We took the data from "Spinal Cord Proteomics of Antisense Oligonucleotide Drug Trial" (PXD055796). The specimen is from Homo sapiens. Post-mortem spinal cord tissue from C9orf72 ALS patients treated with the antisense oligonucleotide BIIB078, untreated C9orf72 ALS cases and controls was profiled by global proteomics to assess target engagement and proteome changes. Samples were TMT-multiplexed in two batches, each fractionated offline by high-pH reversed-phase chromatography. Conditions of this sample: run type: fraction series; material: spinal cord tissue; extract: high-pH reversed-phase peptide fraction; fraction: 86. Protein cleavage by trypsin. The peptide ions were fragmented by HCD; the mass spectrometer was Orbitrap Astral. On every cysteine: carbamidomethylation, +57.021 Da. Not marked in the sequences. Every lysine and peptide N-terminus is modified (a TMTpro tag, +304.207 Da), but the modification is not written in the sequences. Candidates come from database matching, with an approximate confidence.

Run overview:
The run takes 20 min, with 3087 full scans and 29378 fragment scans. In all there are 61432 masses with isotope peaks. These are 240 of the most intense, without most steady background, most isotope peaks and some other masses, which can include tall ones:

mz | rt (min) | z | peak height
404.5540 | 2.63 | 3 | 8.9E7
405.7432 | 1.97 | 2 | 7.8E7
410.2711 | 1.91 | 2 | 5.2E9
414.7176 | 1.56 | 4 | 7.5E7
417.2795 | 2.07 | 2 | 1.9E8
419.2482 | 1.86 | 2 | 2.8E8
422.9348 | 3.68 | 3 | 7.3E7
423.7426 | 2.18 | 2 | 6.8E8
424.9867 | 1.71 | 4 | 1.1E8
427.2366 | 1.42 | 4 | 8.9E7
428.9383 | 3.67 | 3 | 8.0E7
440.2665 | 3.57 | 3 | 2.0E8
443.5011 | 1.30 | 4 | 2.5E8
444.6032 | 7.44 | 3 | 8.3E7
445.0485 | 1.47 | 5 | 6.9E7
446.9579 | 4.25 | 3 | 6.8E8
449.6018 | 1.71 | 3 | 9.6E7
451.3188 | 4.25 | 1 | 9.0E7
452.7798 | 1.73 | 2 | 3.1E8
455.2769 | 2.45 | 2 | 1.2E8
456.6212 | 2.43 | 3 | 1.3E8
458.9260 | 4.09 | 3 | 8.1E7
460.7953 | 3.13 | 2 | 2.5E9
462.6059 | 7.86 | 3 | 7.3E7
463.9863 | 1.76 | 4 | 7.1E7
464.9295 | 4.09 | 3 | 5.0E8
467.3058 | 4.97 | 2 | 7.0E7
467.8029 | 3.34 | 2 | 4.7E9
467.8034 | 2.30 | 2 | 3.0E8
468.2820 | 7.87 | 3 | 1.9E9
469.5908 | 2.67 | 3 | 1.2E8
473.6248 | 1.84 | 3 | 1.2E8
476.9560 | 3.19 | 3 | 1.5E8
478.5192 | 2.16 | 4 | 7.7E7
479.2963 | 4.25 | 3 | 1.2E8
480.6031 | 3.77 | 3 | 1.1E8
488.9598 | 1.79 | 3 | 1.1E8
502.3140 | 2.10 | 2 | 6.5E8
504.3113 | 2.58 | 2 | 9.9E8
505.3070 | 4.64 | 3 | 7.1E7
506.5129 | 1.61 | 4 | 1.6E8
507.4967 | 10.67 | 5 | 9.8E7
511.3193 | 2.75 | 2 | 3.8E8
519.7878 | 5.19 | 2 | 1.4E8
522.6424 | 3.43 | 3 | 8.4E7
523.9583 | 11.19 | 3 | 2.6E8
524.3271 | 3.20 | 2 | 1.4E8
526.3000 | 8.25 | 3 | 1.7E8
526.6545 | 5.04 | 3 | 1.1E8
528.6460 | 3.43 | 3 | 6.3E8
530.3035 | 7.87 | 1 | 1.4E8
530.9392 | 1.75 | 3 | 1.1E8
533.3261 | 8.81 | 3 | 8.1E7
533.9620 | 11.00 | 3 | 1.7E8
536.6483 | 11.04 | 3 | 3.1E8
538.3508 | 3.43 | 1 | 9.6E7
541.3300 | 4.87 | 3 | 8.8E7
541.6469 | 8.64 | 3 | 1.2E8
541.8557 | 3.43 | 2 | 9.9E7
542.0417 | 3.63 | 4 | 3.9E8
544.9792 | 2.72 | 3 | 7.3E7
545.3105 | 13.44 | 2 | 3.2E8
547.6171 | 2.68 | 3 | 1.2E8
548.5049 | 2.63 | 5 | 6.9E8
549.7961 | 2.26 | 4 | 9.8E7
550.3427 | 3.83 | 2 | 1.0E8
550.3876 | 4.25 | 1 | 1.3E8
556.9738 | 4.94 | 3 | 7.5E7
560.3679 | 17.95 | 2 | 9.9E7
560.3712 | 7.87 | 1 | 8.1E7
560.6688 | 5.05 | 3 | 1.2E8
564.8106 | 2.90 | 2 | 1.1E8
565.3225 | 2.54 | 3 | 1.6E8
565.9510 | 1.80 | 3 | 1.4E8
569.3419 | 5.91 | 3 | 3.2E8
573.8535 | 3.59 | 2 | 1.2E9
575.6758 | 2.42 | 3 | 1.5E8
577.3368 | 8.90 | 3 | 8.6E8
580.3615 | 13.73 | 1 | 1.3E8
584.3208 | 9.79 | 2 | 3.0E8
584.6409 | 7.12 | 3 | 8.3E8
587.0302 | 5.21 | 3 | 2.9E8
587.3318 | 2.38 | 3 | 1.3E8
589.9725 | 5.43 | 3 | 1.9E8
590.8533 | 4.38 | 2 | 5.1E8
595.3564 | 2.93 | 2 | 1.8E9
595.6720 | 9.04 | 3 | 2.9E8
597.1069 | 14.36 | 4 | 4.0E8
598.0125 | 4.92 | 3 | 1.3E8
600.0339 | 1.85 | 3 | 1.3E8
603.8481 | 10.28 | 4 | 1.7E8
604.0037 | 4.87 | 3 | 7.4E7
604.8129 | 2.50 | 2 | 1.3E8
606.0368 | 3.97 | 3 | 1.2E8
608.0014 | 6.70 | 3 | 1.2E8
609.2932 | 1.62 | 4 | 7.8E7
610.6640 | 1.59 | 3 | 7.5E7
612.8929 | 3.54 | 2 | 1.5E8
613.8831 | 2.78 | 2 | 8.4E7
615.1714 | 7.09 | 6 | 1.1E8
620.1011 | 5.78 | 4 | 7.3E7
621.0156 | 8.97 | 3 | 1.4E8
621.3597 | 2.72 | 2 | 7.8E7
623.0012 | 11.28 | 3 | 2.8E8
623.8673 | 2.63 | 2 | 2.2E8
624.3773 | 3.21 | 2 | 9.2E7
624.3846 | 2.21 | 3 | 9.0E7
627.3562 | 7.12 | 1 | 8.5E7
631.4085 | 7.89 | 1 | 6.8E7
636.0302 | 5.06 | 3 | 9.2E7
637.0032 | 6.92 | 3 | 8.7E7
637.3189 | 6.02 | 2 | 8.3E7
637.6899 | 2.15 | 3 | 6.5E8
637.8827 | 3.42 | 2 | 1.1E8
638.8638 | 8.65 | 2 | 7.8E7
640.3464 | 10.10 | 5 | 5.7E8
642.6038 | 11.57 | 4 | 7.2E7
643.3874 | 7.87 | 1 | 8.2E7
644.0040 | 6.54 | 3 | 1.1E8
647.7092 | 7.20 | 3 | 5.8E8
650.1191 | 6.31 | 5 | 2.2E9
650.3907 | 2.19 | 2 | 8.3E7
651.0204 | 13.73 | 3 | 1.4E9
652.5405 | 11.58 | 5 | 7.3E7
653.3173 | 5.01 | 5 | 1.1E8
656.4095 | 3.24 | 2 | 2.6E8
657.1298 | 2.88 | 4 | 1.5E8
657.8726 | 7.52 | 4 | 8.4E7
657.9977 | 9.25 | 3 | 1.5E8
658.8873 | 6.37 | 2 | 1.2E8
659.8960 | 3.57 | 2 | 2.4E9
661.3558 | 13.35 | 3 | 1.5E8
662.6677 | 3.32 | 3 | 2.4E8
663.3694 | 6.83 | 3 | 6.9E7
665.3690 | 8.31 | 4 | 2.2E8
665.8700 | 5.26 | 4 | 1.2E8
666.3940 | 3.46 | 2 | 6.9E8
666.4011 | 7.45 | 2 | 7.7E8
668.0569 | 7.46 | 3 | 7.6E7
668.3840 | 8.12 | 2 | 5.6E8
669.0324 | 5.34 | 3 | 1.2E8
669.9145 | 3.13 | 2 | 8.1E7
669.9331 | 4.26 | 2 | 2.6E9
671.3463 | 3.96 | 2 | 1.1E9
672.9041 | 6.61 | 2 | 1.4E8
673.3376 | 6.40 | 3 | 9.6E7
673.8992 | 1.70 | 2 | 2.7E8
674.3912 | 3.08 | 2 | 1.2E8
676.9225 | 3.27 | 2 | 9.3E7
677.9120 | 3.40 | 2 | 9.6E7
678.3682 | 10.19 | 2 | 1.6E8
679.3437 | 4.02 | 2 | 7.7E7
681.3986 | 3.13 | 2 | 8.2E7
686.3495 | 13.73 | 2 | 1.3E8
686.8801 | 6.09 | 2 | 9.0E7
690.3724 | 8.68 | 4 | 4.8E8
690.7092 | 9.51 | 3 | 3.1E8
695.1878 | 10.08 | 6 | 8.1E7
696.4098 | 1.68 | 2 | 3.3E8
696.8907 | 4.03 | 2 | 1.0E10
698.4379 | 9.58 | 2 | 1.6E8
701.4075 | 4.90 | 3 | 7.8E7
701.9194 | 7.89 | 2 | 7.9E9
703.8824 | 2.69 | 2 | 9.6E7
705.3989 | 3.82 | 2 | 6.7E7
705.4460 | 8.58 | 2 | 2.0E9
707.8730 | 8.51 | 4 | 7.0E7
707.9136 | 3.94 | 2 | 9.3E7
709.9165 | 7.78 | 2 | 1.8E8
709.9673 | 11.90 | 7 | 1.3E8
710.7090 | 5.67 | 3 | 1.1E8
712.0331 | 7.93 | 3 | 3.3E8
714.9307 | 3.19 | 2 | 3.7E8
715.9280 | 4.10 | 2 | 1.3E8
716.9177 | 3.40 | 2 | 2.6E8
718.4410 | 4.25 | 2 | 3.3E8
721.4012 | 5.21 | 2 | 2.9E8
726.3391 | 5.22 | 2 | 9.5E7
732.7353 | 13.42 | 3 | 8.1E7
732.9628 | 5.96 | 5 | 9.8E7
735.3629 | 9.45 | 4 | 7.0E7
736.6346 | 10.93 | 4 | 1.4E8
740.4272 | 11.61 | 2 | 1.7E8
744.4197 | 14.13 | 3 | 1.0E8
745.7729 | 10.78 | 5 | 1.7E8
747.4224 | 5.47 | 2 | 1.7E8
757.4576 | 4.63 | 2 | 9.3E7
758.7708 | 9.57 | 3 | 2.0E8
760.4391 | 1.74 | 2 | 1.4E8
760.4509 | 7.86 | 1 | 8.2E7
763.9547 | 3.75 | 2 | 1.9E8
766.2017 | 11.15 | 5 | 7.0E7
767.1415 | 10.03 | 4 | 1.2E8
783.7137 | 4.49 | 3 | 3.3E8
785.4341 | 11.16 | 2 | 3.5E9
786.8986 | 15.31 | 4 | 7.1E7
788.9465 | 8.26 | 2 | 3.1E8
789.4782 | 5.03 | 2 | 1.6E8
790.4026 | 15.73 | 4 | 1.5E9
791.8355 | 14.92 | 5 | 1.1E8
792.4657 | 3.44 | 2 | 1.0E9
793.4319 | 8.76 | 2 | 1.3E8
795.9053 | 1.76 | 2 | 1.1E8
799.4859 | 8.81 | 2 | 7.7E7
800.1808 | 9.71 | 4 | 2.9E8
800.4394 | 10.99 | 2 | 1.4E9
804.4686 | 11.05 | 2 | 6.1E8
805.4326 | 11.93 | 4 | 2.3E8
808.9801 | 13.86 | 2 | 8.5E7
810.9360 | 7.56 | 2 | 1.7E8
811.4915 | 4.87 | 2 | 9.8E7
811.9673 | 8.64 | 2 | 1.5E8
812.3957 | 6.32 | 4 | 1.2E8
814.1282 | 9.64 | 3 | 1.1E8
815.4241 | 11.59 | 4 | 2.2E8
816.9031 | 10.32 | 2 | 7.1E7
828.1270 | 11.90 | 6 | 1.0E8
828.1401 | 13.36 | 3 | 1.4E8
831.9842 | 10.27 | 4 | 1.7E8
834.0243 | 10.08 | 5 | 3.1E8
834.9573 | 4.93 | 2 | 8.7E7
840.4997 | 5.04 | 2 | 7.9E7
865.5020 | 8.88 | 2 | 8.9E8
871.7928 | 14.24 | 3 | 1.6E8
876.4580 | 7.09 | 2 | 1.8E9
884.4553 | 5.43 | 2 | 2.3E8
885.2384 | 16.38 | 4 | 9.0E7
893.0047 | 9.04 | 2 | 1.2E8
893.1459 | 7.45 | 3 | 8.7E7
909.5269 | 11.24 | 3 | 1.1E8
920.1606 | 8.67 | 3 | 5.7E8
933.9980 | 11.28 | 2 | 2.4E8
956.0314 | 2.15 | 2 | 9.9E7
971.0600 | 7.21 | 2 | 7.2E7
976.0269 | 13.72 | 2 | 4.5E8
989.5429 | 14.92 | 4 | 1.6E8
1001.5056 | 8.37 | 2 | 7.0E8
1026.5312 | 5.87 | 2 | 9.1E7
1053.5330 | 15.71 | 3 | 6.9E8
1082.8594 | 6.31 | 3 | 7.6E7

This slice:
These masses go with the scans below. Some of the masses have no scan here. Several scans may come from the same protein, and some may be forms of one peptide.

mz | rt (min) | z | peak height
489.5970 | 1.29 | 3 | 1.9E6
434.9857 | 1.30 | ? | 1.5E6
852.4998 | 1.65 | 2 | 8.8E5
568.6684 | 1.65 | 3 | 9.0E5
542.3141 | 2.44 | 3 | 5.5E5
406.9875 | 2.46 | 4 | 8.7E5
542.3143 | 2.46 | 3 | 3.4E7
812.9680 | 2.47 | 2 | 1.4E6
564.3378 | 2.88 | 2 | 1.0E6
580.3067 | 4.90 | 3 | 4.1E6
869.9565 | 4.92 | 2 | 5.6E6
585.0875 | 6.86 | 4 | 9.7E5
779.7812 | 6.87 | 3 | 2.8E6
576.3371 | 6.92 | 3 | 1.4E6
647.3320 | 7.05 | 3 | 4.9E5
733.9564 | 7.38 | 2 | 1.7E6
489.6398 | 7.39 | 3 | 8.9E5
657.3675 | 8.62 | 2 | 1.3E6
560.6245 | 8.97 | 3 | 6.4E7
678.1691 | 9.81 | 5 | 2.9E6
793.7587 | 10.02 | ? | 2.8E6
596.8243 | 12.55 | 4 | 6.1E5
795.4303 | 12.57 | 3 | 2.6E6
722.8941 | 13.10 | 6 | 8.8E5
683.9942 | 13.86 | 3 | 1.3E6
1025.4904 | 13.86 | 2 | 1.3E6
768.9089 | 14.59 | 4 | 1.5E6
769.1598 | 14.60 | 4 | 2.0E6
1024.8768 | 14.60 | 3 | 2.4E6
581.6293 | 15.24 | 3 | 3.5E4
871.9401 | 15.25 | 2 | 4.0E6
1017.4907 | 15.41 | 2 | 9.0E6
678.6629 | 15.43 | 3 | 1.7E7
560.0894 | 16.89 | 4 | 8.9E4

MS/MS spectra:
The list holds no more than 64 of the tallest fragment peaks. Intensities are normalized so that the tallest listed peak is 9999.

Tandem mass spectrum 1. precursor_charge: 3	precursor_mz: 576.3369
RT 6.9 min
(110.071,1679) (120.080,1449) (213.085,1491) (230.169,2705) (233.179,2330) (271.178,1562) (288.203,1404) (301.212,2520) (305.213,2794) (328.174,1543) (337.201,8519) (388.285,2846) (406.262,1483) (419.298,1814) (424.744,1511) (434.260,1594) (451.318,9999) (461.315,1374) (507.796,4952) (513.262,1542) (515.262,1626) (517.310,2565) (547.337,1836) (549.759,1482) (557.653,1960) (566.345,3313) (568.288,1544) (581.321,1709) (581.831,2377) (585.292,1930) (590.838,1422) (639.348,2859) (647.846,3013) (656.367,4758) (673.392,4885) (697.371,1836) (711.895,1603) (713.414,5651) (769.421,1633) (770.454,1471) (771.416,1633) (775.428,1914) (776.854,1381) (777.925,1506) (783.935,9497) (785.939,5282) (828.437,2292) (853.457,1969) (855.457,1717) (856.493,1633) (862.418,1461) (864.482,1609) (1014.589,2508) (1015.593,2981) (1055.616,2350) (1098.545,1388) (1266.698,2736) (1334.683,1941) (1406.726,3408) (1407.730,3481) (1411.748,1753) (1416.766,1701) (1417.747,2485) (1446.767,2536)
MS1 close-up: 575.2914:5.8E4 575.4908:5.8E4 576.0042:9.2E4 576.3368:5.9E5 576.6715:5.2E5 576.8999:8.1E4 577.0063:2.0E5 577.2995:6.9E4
Peak assignments: 451.318 y1, 566.345 y2, 713.414 y3, 828.437 y4, 1266.698 y8, 461.315 b1, 673.392 b3, 337.201 b3^2, 1014.589 b6, 507.796 b6^2, 271.178 b2-NH3^2, 656.367 b3-NH3, 120.080 imm. F, 305.213 cleaved tag, 1015.593 b6 iso1
Interpretation: RPDLIDFDK
Certainty: 0.99
Source protein: Spectrin beta chain, non-erythrocytic 1 (SPTBN1, Q01082) (or a close relative)

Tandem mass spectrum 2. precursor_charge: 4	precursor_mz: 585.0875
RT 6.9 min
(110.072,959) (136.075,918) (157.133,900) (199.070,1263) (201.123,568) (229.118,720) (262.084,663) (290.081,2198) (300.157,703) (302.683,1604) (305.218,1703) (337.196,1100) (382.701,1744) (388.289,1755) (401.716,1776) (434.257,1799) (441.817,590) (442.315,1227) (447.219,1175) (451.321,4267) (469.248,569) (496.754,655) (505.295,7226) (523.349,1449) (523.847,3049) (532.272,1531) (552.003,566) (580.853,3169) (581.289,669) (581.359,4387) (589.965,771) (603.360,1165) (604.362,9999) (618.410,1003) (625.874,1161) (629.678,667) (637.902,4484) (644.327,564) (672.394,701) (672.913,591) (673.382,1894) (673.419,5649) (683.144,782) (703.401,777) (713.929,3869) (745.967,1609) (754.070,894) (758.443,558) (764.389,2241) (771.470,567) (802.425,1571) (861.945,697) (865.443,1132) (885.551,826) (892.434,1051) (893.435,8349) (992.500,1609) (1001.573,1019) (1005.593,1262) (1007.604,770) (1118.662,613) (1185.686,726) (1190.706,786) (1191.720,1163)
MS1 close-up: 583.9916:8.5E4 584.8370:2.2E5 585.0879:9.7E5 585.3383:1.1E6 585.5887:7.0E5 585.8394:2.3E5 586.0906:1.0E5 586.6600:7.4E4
Peak assignments: 451.321 y1, 442.315 y2^2, 523.847 y3^2, 581.359 y4^2, 637.902 y5^2, 673.419 y6^2, 434.257 b1, 505.295 b2, 604.362 b3, 764.389 b4, 893.435 b5, 992.500 b6, 865.443 a5, 201.123 EV-CO internal, 229.118 EV internal, 262.084 CE-CO internal, 290.081 CE internal, 300.157 EVA internal, 136.075 imm. Y
Interpretation: EAVCEVALDYKK
Certainty: 0.99
Source protein: Spectrin beta chain, non-erythrocytic 1 (SPTBN1, Q01082)

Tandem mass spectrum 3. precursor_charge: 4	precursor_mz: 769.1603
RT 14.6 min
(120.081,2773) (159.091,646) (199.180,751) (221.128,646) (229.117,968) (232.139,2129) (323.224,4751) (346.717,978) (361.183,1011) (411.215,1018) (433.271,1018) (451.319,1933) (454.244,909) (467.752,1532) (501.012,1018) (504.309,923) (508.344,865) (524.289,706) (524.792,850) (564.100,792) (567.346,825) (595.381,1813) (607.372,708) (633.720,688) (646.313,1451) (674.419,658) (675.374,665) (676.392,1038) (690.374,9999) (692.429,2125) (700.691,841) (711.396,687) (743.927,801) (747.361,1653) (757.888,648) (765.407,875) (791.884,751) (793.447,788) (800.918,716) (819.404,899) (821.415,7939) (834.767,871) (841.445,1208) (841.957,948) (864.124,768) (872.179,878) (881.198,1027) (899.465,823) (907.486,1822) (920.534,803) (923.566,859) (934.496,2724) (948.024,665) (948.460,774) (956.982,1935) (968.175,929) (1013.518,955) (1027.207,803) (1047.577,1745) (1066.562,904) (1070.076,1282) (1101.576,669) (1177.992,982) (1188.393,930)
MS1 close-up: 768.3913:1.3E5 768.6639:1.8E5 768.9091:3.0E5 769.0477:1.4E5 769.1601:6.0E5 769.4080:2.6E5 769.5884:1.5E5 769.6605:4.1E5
Peak assignments: 451.319 y1, 508.344 y2, 595.381 y3, 692.429 y4, 346.717 y4^2, 920.534 y6, 567.346 b2, 907.486 b6, 674.419 y4-H2O, 793.447 y12-H2O^2, 120.081 imm. F, 159.091 imm. W
Interpretation: YVGPADFQEGTWVGVELDLPSGK via the M+1 peak
Certainty: 0.90
Source protein: Kinesin-like protein KIF13B (KIF13B, Q9NQT8)

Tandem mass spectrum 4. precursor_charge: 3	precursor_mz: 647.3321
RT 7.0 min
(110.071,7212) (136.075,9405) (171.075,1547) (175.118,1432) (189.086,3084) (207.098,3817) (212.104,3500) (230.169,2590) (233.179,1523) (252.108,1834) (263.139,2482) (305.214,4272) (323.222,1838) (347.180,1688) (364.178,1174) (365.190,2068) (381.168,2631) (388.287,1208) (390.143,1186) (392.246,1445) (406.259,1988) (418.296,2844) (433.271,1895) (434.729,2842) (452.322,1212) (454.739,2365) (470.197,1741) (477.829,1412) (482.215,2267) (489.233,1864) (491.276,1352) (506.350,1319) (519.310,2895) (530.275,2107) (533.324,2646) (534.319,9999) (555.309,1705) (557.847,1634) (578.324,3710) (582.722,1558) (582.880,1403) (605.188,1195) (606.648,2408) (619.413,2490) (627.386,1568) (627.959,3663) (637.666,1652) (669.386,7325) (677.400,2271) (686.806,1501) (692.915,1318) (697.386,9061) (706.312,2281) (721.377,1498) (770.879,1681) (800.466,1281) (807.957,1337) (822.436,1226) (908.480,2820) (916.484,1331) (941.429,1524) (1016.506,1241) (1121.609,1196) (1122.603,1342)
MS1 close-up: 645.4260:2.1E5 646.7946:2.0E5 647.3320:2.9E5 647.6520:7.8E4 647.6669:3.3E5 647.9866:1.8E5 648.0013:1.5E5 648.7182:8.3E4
Peak assignments: 207.098 y2, 706.312 y6, 406.259 b1, 534.319 b3, 697.386 b4, 908.480 b6, 1121.609 b8, 189.086 y2-H2O, 669.386 a4, 365.190 NIH internal, 110.071 imm. H, 136.075 imm. Y, 305.214 cleaved tag, 1122.603 b8 iso1
Interpretation: TAGYPNVNIHNFTTS
Certainty: 0.99
Source protein: Spectrin beta chain, non-erythrocytic 1 (SPTBN1, Q01082)

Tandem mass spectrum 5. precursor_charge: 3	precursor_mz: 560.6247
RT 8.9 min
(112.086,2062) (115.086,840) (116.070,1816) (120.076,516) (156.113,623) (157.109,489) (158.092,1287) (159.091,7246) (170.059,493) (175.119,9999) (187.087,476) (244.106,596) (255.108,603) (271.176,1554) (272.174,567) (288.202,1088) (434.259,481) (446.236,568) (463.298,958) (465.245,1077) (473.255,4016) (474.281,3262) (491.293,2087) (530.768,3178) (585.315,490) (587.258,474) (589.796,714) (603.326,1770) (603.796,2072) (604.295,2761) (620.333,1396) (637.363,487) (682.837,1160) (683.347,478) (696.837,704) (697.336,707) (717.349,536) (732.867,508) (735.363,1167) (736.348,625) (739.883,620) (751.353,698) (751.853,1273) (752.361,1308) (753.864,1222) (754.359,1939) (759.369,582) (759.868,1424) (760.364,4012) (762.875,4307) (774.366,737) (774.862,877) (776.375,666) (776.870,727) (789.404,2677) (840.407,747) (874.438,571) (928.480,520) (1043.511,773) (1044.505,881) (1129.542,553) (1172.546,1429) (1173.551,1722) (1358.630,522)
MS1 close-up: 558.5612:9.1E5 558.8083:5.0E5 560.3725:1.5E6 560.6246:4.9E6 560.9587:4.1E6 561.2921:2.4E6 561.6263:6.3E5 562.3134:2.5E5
Peak assignments: 175.119 y1, 288.202 y2, 474.281 y3, 603.326 y4, 789.404 y5, 473.255 y6^2, 530.768 y7^2, 491.293 b1, 620.333 b2, 735.363 b3, 446.236 b4^2, 603.796 b6^2, 696.837 b7^2, 157.109 y1-H2O, 158.092 y1-NH3, 271.176 y2-NH3, 585.315 y4-H2O, 928.480 y6-NH3, 1043.511 y7-NH3, 1172.546 y8-NH3, 717.349 b3-H2O, 874.438 b4-NH3, 463.298 a1, 587.258 EDRW internal, 112.086 imm. R-NH3, 159.091 imm. W, 604.295 b6^2 iso1, 697.336 b7^2 iso1, 1173.551 y8-NH3 iso1
Interpretation: WEDRWEWLR
Certainty: 0.99
Source protein: Spectrin beta chain, non-erythrocytic 1 (SPTBN1, Q01082)

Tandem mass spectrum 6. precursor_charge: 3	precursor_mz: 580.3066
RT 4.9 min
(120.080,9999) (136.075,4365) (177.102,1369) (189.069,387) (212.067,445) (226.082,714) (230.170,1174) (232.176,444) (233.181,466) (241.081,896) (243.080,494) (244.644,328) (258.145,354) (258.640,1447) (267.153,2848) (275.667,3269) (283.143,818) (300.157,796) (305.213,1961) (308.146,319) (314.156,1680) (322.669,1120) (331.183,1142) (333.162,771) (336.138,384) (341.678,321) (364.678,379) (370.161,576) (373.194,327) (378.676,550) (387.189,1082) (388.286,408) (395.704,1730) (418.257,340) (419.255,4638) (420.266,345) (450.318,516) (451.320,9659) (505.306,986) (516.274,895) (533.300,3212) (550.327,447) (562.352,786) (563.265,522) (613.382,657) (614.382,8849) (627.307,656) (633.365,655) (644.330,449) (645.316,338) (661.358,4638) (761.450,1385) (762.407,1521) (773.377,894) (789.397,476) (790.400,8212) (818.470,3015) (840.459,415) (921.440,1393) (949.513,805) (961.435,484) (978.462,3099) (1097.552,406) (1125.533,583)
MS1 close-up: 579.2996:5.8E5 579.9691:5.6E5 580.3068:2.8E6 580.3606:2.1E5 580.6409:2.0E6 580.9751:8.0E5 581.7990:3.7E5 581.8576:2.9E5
Peak assignments: 451.320 y1, 614.382 y2, 761.450 y3, 818.470 y4, 949.513 y5, 419.255 b1, 533.300 b2, 661.358 b3, 790.400 b4, 921.440 b5, 978.462 b6, 1125.533 b7, 516.274 b2-NH3, 644.330 b3-NH3, 773.377 b4-NH3, 961.435 b6-NH3, 505.306 a2, 633.365 a3, 762.407 a4, 189.069 MG internal, 336.138 MGF internal, 120.080 imm. F, 136.075 imm. Y, 305.213 cleaved tag
Interpretation: NNQEMGFYK
Certainty: 0.99
Source protein: Spectrin beta chain, non-erythrocytic 1 (SPTBN1, Q01082)

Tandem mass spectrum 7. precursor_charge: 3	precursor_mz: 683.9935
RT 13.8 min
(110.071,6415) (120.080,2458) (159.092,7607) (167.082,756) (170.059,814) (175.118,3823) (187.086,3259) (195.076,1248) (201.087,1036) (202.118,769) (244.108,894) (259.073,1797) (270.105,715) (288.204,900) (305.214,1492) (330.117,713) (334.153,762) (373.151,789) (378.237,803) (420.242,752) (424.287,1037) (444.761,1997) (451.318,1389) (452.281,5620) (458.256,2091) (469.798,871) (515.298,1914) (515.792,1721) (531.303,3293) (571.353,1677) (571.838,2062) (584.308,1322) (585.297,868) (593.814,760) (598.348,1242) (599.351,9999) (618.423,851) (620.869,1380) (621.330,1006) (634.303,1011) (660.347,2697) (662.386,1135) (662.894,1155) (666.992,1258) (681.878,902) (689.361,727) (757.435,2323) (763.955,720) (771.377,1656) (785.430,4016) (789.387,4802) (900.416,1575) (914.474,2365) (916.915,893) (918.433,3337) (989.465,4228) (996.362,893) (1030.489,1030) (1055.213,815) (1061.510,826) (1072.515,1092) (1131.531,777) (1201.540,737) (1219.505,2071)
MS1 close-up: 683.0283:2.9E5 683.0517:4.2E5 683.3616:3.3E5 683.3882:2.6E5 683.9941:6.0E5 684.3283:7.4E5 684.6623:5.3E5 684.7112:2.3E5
Peak assignments: 175.118 y1, 288.204 y2, 531.303 y4, 660.347 y5, 789.387 y6, 918.433 y7, 989.465 y8, 452.281 b1, 599.351 b2, 785.430 b3, 914.474 b4, 1061.510 b5, 771.377 y6-H2O, 900.416 y7-H2O, 1201.540 y10-CH4SO, 424.287 a1, 571.353 a2, 757.435 a3, 201.087 AE internal, 244.108 GW internal, 334.153 FW internal, 373.151 EGW internal, 120.080 imm. F, 159.092 imm. W, 305.214 cleaved tag
Interpretation: FFWEM[Oxidation]AEEEGWIR
Certainty: 0.99
Source protein: Spectrin beta chain, non-erythrocytic 1 (SPTBN1, Q01082)

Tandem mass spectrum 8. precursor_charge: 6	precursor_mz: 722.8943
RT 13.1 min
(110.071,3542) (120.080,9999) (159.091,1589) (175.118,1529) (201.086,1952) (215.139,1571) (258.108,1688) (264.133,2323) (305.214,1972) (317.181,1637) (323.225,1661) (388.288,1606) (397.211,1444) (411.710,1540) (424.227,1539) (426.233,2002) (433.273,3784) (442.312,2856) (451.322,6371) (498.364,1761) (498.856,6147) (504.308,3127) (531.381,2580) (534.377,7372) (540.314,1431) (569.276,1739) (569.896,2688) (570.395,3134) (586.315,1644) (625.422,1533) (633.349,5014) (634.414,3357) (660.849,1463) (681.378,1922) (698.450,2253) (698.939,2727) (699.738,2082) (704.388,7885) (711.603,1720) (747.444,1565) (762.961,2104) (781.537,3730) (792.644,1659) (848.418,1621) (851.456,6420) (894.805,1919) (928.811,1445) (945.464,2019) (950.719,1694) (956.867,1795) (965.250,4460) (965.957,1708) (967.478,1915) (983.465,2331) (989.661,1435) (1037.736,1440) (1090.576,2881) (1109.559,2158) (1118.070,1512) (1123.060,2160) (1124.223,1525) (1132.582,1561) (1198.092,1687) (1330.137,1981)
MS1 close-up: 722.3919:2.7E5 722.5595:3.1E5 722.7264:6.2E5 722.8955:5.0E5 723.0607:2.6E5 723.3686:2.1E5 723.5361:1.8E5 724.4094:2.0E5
Peak assignments: 451.322 y1, 442.312 y2^2, 498.856 y3^2, 534.377 y4^2, 569.896 y5^2, 634.414 y6^2, 698.450 y8^2, 762.961 y9^2, 433.273 b1, 504.308 b2, 633.349 b3, 704.388 b4, 851.456 b5, 625.422 y6-H2O^2, 1123.060 b17-H2O^2, 201.086 AE internal, 215.139 TL internal, 258.108 QE internal, 110.071 imm. H, 120.080 imm. F, 305.214 cleaved tag, 570.395 y5^2 iso1
Interpretation: QAEAFLNNQEYVLAHTEMPTTLEGAEAAIKK via the M+2 peak
Certainty: 0.90
Source protein: Spectrin beta chain, non-erythrocytic 1 (SPTBN1, Q01082)

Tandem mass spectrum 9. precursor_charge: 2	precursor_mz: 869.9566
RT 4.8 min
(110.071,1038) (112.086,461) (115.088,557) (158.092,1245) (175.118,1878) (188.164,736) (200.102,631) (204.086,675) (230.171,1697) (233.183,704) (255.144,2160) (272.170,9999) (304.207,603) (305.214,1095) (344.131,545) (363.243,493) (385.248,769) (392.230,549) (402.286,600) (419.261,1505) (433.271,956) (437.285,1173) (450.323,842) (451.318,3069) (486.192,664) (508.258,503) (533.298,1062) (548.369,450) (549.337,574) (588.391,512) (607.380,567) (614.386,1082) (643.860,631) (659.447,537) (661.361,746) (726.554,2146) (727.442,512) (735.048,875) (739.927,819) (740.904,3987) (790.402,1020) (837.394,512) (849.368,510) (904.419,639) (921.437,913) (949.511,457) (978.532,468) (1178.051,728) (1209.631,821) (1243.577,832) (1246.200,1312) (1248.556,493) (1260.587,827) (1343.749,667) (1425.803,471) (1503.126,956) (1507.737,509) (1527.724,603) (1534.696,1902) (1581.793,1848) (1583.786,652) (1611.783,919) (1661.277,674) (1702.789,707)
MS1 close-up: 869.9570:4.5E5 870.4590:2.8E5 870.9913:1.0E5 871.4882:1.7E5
The same neutral mass as scan 6, at another charge and at about the same time. Recurring here: scan 6's b1, b2, b3, b4, b5, y1, y2 and y5.
Peak assignments: 451.318 y1, 614.386 y2, 949.511 y5, 419.261 b1, 533.298 b2, 661.361 b3, 790.402 b4, 921.437 b5, 904.419 b5-NH3, 305.214 cleaved tag
Interpretation: NNQEMGFYK
Certainty: 0.99
Source protein: Spectrin beta chain, non-erythrocytic 1 (SPTBN1, Q01082)

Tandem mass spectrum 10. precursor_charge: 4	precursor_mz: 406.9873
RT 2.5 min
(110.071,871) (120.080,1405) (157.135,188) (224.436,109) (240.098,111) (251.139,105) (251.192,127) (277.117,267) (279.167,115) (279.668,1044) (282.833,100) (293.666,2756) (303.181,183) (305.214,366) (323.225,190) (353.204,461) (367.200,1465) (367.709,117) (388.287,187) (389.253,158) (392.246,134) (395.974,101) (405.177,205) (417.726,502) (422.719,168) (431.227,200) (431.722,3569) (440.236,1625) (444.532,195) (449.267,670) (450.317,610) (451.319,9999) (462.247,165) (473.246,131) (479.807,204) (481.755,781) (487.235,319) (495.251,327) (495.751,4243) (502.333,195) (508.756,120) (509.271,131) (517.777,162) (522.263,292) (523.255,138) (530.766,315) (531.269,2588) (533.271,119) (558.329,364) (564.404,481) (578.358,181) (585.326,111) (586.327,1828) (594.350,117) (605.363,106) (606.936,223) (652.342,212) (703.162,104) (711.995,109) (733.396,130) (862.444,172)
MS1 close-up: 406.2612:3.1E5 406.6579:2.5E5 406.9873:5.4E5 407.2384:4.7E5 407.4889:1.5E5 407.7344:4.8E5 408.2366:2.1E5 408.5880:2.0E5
Peak assignments: 451.319 y1, 564.404 y2, 392.246 b1, 449.267 b2, 586.327 b3, 293.666 b3^2, 733.396 b4, 367.200 b4^2, 862.444 b5, 431.722 b5^2, 495.751 b6^2, 531.269 b7^2, 422.719 b5-H2O^2, 487.235 b6-NH3^2, 522.263 b7-H2O^2, 558.329 a3, 277.117 FE internal, 405.177 FEQ internal, 110.071 imm. H, 120.080 imm. F, 305.214 cleaved tag
Interpretation: SGHFEQAIK
Certainty: 0.99
Source protein: Spectrin beta chain, non-erythrocytic 1 (SPTBN1, Q01082)

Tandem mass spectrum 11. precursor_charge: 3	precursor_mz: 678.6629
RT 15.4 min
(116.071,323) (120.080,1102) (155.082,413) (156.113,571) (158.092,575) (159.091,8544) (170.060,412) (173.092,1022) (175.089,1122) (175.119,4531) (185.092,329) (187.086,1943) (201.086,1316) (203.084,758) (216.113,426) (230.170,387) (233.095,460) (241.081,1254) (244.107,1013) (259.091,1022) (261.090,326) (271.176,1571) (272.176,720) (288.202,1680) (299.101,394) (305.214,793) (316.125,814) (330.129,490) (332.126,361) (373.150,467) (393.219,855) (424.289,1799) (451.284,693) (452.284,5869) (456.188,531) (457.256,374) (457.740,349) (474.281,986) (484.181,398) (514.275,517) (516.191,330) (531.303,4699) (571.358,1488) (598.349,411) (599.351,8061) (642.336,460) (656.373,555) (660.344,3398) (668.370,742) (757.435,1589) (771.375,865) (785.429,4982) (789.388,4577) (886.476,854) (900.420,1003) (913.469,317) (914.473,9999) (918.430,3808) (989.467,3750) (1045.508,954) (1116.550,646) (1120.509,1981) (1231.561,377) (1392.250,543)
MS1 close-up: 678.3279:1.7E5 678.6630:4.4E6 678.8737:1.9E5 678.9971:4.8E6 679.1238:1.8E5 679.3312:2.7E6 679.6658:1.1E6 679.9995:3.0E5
Relative to scan 7, the neutral mass is about 15.99 Da lighter. The peaks in common include scan 7's b4, y1, y2, y4, y5, y6, y7 and y8. Moved by the same mass: scan 7's b5 to 1045.508.
Peak assignments: 175.119 y1, 288.202 y2, 474.281 y3, 531.303 y4, 660.344 y5, 789.388 y6, 918.430 y7, 989.467 y8, 1120.509 y9, 452.284 b1, 599.351 b2, 785.429 b3, 914.473 b4, 1045.508 b5, 1116.550 b6, 158.092 y1-NH3, 271.176 y2-NH3, 457.256 y3-NH3, 514.275 y4-NH3, 642.336 y5-H2O, 771.375 y6-H2O, 900.420 y7-H2O, 424.289 a1, 571.358 a2, 757.435 a3, 886.476 a4, 173.092 AE-CO internal, 175.089 MA-CO internal, 201.086 AE internal, 203.084 MA internal, 216.113 GW-CO internal, 233.095 EM-CO internal, 241.081 EE-H2O internal, 244.107 GW internal, 259.091 EE internal, 261.090 EM internal, 330.129 AEE internal, 332.126 EMA internal, 373.150 EGW internal, 120.080 imm. F, 159.091 imm. W, 305.214 cleaved tag
Interpretation: FFWEMAEEEGWIR
Certainty: 0.99
Source protein: Spectrin beta chain, non-erythrocytic 1 (SPTBN1, Q01082)

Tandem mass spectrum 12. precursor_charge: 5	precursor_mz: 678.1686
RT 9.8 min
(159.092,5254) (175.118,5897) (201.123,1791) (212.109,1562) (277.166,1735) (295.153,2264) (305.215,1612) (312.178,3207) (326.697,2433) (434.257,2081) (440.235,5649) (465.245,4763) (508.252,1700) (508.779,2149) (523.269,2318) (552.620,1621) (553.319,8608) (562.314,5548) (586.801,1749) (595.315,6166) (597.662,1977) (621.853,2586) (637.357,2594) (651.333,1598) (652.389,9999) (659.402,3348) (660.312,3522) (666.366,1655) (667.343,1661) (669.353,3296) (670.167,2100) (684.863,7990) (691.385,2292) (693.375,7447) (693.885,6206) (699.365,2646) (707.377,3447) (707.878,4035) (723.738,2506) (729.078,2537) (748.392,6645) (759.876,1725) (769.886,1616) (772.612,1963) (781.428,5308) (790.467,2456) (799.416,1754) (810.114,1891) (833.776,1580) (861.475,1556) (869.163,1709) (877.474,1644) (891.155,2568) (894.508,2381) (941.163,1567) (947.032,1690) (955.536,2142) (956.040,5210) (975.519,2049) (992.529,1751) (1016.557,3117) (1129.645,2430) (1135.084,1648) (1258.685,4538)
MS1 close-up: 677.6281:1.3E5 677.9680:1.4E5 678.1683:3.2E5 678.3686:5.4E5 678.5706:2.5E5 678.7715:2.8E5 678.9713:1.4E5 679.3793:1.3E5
Peak assignments: 175.118 y1, 312.178 y2, 440.235 y3, 553.319 y4, 277.166 y4^2, 652.389 y5, 326.697 y5^2, 781.428 y6, 894.508 y7, 955.536 y13^2, 637.357 y13^3, 434.257 b1, 562.314 b2, 748.392 b3, 861.475 b4, 975.519 b5, 295.153 y2-NH3, 212.109 y3-NH3^2, 659.402 PEK internal, 1016.557 PEKLED internal, 159.092 imm. W, 305.215 cleaved tag
Interpretation: EQWLNNM[Oxidation]QIPEKLEDLEVIQHR
Certainty: 0.99
Source protein: Spectrin beta chain, non-erythrocytic 1 (SPTBN1, Q01082)

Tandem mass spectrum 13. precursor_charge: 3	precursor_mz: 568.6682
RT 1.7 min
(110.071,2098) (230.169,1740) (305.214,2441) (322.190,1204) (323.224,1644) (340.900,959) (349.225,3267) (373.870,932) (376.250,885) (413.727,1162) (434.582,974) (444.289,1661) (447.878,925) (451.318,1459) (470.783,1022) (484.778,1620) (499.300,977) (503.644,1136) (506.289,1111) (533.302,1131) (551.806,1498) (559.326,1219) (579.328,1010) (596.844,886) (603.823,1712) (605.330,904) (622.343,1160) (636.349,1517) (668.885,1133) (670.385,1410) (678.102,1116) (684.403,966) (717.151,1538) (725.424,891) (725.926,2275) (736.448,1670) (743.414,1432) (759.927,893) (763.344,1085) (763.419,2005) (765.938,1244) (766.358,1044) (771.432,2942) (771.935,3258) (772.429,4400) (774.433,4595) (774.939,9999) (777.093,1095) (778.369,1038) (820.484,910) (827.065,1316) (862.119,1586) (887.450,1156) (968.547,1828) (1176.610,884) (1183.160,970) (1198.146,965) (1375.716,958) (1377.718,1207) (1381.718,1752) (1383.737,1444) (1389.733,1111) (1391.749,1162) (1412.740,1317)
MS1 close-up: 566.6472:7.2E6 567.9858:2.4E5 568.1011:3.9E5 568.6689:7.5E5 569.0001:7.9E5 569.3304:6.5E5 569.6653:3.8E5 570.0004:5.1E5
Peak assignments: 451.318 y1, 736.448 y4, 622.343 y9^2, 968.547 b6, 484.778 b6^2, 533.302 b7^2, 725.424 b4-NH3, 305.214 cleaved tag
Interpretation: RPPSPEPSTK
Certainty: 0.90
Source protein: Spectrin beta chain, non-erythrocytic 1 (SPTBN1, Q01082)

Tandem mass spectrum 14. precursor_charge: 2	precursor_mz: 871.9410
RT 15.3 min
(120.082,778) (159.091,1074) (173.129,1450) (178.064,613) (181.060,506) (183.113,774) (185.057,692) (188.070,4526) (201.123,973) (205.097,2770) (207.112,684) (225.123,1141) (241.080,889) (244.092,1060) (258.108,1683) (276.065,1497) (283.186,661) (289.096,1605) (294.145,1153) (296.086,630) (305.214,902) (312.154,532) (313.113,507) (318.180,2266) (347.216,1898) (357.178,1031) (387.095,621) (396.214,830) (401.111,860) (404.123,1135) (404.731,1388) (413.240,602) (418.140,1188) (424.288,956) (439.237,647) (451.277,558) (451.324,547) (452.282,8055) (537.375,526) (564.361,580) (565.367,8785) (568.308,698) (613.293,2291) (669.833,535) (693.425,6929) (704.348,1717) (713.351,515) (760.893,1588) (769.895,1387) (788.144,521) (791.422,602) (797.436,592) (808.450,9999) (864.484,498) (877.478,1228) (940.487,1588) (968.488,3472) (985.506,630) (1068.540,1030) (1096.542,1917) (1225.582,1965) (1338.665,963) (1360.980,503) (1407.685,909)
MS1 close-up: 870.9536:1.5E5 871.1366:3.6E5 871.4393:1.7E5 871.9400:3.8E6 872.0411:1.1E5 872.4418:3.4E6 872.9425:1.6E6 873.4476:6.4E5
Peak assignments: 205.097 y1, 318.180 y2, 452.282 b1, 565.367 b2, 693.425 b3, 808.450 b4, 968.488 b5, 1096.542 b6, 1225.582 b7, 1338.665 b8, 791.422 b4-NH3, 1407.685 b9-H2O, 424.288 a1, 537.375 a2, 940.487 a5, 1068.540 a6, 173.129 LS-CO internal, 183.113 LS-H2O internal, 201.123 LS internal, 244.092 QD internal, 258.108 QE internal, 276.065 DC internal, 289.096 CQ internal, 357.178 LQD internal, 404.123 QDC internal, 418.140 CQE internal, 120.082 imm. F, 159.091 imm. W, 305.214 cleaved tag
Interpretation: FLQDCQELSLW
Certainty: 0.99
Source protein: Spectrin beta chain, non-erythrocytic 1 (SPTBN1, Q01082)

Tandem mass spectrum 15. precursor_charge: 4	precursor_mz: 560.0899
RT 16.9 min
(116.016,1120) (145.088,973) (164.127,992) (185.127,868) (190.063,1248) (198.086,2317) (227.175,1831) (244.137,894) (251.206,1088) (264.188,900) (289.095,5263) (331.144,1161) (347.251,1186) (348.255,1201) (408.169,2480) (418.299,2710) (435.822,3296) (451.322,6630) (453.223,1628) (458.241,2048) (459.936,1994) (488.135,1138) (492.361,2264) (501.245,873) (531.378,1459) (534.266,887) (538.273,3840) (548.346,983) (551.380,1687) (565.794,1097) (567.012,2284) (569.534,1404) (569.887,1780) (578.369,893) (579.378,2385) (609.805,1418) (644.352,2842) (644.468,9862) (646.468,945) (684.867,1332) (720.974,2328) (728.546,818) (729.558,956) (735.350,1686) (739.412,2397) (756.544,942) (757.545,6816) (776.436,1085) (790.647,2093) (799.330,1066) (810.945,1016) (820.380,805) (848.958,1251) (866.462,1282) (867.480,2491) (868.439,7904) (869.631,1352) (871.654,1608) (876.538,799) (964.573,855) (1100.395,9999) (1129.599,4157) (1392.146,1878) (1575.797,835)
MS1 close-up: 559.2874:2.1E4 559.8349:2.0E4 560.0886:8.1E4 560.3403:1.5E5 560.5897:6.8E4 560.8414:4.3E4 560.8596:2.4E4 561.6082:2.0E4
Peak assignments: 451.322 y1, 579.378 y2, 739.412 y3, 867.480 y4, 418.299 b1, 531.378 b2, 644.468 b3, 757.545 b4, 729.558 a4, 289.095 GCA internal, 331.144 LGC internal
Interpretation: LLLLLLGCAVQCQK
Certainty: 0.99
Source protein: Girdin (CCDC88A, Q3V6T2)

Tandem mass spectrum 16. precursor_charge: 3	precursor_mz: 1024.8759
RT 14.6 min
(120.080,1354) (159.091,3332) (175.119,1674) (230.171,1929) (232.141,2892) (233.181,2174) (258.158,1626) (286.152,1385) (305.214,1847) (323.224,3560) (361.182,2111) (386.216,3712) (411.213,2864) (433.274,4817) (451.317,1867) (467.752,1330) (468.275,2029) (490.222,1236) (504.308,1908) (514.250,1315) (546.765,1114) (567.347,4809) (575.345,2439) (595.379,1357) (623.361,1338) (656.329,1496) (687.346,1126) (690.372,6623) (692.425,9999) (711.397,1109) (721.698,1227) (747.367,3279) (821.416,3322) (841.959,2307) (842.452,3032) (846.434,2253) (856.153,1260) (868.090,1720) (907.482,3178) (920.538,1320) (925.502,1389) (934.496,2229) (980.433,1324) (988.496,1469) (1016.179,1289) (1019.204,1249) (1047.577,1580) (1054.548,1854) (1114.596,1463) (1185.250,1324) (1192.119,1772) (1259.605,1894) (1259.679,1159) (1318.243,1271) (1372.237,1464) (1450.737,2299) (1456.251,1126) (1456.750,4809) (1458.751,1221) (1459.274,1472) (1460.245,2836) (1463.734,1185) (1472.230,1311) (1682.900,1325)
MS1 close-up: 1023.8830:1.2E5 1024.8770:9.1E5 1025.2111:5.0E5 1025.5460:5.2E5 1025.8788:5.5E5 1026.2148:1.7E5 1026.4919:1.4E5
Peak assignments: 451.317 y1, 595.379 y3, 692.425 y4, 920.538 y6, 468.275 b1, 567.347 b2, 907.482 b6, 1054.548 b7, 1019.204 precursor-NH3^3, 120.080 imm. F, 159.091 imm. W, 305.214 cleaved tag
Interpretation: YVGPADFQEGTWVGVELDLPSGK
Certainty: 0.90
Source protein: Kinesin-like protein KIF13B (KIF13B, Q9NQT8)

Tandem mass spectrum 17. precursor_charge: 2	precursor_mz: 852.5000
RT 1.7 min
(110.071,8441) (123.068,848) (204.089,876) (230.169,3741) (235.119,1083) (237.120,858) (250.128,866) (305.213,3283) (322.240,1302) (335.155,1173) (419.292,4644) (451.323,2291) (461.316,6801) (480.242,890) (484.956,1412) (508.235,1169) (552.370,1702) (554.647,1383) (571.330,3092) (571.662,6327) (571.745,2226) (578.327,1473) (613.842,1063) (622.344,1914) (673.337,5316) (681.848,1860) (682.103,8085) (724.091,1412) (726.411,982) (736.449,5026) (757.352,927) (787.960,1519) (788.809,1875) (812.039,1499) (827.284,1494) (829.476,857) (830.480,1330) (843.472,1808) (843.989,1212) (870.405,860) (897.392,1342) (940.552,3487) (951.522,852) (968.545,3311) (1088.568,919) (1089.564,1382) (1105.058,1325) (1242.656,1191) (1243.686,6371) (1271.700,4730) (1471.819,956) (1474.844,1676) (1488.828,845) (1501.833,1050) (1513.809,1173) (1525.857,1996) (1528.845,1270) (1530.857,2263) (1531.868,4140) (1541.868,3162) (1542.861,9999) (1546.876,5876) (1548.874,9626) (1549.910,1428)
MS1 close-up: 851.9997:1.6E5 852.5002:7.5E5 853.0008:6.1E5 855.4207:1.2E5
The same neutral mass as scan 13, in a different charge state and at about the same time. Shared peaks include that scan's b6, y1, y4 and y9^2.
Peak assignments: 451.323 y1, 552.370 y2, 736.449 y4, 1243.686 y9, 622.344 y9^2, 461.316 b1, 968.545 b6, 613.842 y9-NH3^2, 951.522 b6-NH3, 940.552 a6, 843.989 precursor-NH3^2, 305.213 cleaved tag
Interpretation: RPPSPEPSTK
Certainty: 0.90
Source protein: Spectrin beta chain, non-erythrocytic 1 (SPTBN1, Q01082)

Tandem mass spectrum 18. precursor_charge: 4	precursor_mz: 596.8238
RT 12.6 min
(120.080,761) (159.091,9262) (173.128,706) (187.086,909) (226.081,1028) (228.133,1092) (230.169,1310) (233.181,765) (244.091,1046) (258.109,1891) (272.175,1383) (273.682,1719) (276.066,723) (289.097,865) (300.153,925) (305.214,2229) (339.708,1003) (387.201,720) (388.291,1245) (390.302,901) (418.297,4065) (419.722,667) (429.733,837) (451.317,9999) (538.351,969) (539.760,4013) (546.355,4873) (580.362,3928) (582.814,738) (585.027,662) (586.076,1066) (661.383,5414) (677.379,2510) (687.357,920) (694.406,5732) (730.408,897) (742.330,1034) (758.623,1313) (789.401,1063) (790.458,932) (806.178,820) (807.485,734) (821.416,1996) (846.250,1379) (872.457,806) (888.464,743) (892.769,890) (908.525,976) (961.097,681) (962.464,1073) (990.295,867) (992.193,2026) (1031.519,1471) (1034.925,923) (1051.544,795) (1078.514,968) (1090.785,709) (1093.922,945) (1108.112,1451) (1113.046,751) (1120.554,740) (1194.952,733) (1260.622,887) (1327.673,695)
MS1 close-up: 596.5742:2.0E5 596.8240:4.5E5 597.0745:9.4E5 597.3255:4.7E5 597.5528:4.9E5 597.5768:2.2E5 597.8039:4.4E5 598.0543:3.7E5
Peak assignments: 451.317 y1, 580.362 y2, 694.406 y3, 807.485 y4, 418.297 b1, 546.355 b2, 661.383 b3, 821.416 b4, 1078.514 b6, 677.379 y3-NH3, 790.458 y4-NH3, 1260.622 b8-H2O, 390.302 a1, 228.133 IN internal, 244.091 QD internal, 258.109 QE internal, 276.066 DC internal, 289.097 CQ internal, 387.201 SLW internal, 159.091 imm. W, 305.214 cleaved tag
Interpretation: LQDCQELSLWINEK
Certainty: 0.99
Source protein: Spectrin beta chain, non-erythrocytic 1 (SPTBN1, Q01082)

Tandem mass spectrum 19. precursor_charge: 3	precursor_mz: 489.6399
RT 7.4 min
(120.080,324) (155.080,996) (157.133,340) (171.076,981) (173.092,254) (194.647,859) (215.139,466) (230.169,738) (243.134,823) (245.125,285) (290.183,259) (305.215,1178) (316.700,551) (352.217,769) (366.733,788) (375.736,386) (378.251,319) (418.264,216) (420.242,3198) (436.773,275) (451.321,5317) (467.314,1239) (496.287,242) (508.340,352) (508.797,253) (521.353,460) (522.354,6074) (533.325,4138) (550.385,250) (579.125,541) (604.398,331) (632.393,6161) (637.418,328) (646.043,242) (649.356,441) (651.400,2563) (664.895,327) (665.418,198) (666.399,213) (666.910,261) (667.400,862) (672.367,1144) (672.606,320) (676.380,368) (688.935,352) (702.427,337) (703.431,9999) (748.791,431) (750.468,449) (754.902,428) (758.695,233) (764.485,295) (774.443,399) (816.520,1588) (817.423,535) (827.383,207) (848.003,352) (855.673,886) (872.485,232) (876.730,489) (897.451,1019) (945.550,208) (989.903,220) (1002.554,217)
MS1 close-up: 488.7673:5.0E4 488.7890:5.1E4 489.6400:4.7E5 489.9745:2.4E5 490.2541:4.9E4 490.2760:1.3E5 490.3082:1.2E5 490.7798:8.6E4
Peak assignments: 451.321 y1, 522.354 y2, 651.400 y3, 764.485 y4, 418.264 y5^2, 420.242 b1, 533.325 b2, 632.393 b3, 703.431 b4, 816.520 b5, 945.550 b6, 604.398 a3, 215.139 IE-CO internal, 243.134 IE internal, 305.215 cleaved tag
Interpretation: DLVAIEAK
Certainty: 0.99
Source protein: Spectrin beta chain, non-erythrocytic 1 (SPTBN1, Q01082)

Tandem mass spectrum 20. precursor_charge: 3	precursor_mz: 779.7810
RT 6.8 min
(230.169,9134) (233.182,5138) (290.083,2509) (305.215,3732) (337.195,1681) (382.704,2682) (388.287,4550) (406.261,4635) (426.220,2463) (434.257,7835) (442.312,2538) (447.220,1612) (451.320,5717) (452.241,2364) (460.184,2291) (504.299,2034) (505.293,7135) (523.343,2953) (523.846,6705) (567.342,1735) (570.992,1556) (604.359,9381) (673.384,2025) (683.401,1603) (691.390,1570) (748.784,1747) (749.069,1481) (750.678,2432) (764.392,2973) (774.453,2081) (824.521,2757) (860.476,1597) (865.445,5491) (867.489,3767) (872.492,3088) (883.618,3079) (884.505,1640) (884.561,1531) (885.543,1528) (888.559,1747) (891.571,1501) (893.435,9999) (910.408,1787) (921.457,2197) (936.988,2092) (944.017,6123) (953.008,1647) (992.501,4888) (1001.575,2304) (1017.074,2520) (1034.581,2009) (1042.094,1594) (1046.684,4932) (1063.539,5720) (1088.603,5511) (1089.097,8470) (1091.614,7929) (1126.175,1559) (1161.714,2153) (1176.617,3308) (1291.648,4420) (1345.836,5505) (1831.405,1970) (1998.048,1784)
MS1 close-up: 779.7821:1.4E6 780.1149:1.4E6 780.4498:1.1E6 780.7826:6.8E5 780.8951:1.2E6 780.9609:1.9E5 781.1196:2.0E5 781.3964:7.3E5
Same neutral mass as scan 2, at another charge and at about the same time. The peaks in common include that scan's b2, b3, b4, b5, b6, y1, y2^2 and y3^2.
Peak assignments: 451.320 y1, 883.618 y2, 442.312 y2^2, 1046.684 y3, 523.846 y3^2, 1161.714 y4, 1345.836 y6, 867.489 y9^2, 434.257 b1, 505.293 b2, 604.359 b3, 764.392 b4, 893.435 b5, 992.501 b6, 1063.539 b7, 1176.617 b8, 1291.648 b9, 944.017 b11^2, 406.261 a1, 865.445 a5, 460.184 AVCE internal, 305.215 cleaved tag
Interpretation: EAVCEVALDYKK
Certainty: 0.99
Source protein: Spectrin beta chain, non-erythrocytic 1 (SPTBN1, Q01082)

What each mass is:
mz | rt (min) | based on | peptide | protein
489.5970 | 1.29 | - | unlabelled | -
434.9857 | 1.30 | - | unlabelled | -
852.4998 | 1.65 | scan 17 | RPPSPEPSTK | SPTBN1
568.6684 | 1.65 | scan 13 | RPPSPEPSTK | SPTBN1
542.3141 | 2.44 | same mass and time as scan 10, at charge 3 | SGHFEQAIK | SPTBN1
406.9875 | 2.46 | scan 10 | SGHFEQAIK | SPTBN1
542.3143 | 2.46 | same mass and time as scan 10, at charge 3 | SGHFEQAIK | SPTBN1
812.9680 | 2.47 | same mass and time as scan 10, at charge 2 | SGHFEQAIK | SPTBN1
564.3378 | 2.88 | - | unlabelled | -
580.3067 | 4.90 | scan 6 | NNQEMGFYK | SPTBN1
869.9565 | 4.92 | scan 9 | NNQEMGFYK | SPTBN1
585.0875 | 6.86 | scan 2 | EAVCEVALDYKK | SPTBN1
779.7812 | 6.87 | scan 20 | EAVCEVALDYKK | SPTBN1
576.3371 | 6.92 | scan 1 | RPDLIDFDK | SPTBN1 (or a close relative)
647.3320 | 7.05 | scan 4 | TAGYPNVNIHNFTTS | SPTBN1
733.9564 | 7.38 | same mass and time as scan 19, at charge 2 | DLVAIEAK | SPTBN1
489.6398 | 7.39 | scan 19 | DLVAIEAK | SPTBN1
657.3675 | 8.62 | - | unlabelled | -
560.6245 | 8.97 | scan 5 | WEDRWEWLR | SPTBN1
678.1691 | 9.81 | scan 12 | EQWLNNM[Oxidation]QIPEKLEDLEVIQHR | SPTBN1
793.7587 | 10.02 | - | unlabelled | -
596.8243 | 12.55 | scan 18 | LQDCQELSLWINEK | SPTBN1
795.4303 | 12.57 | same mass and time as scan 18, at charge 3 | LQDCQELSLWINEK | SPTBN1
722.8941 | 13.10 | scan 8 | QAEAFLNNQEYVLAHTEMPTTLEGAEAAIKK via the M+2 peak | SPTBN1
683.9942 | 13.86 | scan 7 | FFWEM[Oxidation]AEEEGWIR | SPTBN1
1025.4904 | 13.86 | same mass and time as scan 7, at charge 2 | FFWEM[Oxidation]AEEEGWIR | SPTBN1
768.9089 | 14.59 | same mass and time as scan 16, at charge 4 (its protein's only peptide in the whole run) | YVGPADFQEGTWVGVELDLPSGK | KIF13B (rests on one peptide)
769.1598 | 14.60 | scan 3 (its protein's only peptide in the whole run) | YVGPADFQEGTWVGVELDLPSGK via the M+1 peak | KIF13B (rests on one peptide)
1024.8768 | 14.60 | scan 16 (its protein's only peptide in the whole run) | YVGPADFQEGTWVGVELDLPSGK | KIF13B (rests on one peptide)
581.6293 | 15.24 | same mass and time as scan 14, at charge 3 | FLQDCQELSLW | SPTBN1
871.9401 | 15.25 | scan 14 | FLQDCQELSLW | SPTBN1
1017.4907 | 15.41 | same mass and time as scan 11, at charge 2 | FFWEMAEEEGWIR | SPTBN1
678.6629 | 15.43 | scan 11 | FFWEMAEEEGWIR | SPTBN1
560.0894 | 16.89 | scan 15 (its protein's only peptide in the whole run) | LLLLLLGCAVQCQK | CCDC88A (rests on one peptide)

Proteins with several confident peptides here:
- Scans 1, 2, 4, 5, 6, 7, 8, 9, 10, 11, 12, 13, 14, 17, 18, 19 and 20: 13 peptides of Spectrin beta chain, non-erythrocytic 1 (SPTBN1, Q01082). These scans cover residues 187-201, 216-224, 643-655, 691-699, 869-890, 1004-1011, 1180-1210, 1280-1294, 2006-2014, 2099-2108, 2230-2238 and 2259-2270 of its 2364 residues. 1 of the peptides could also come from a close relative.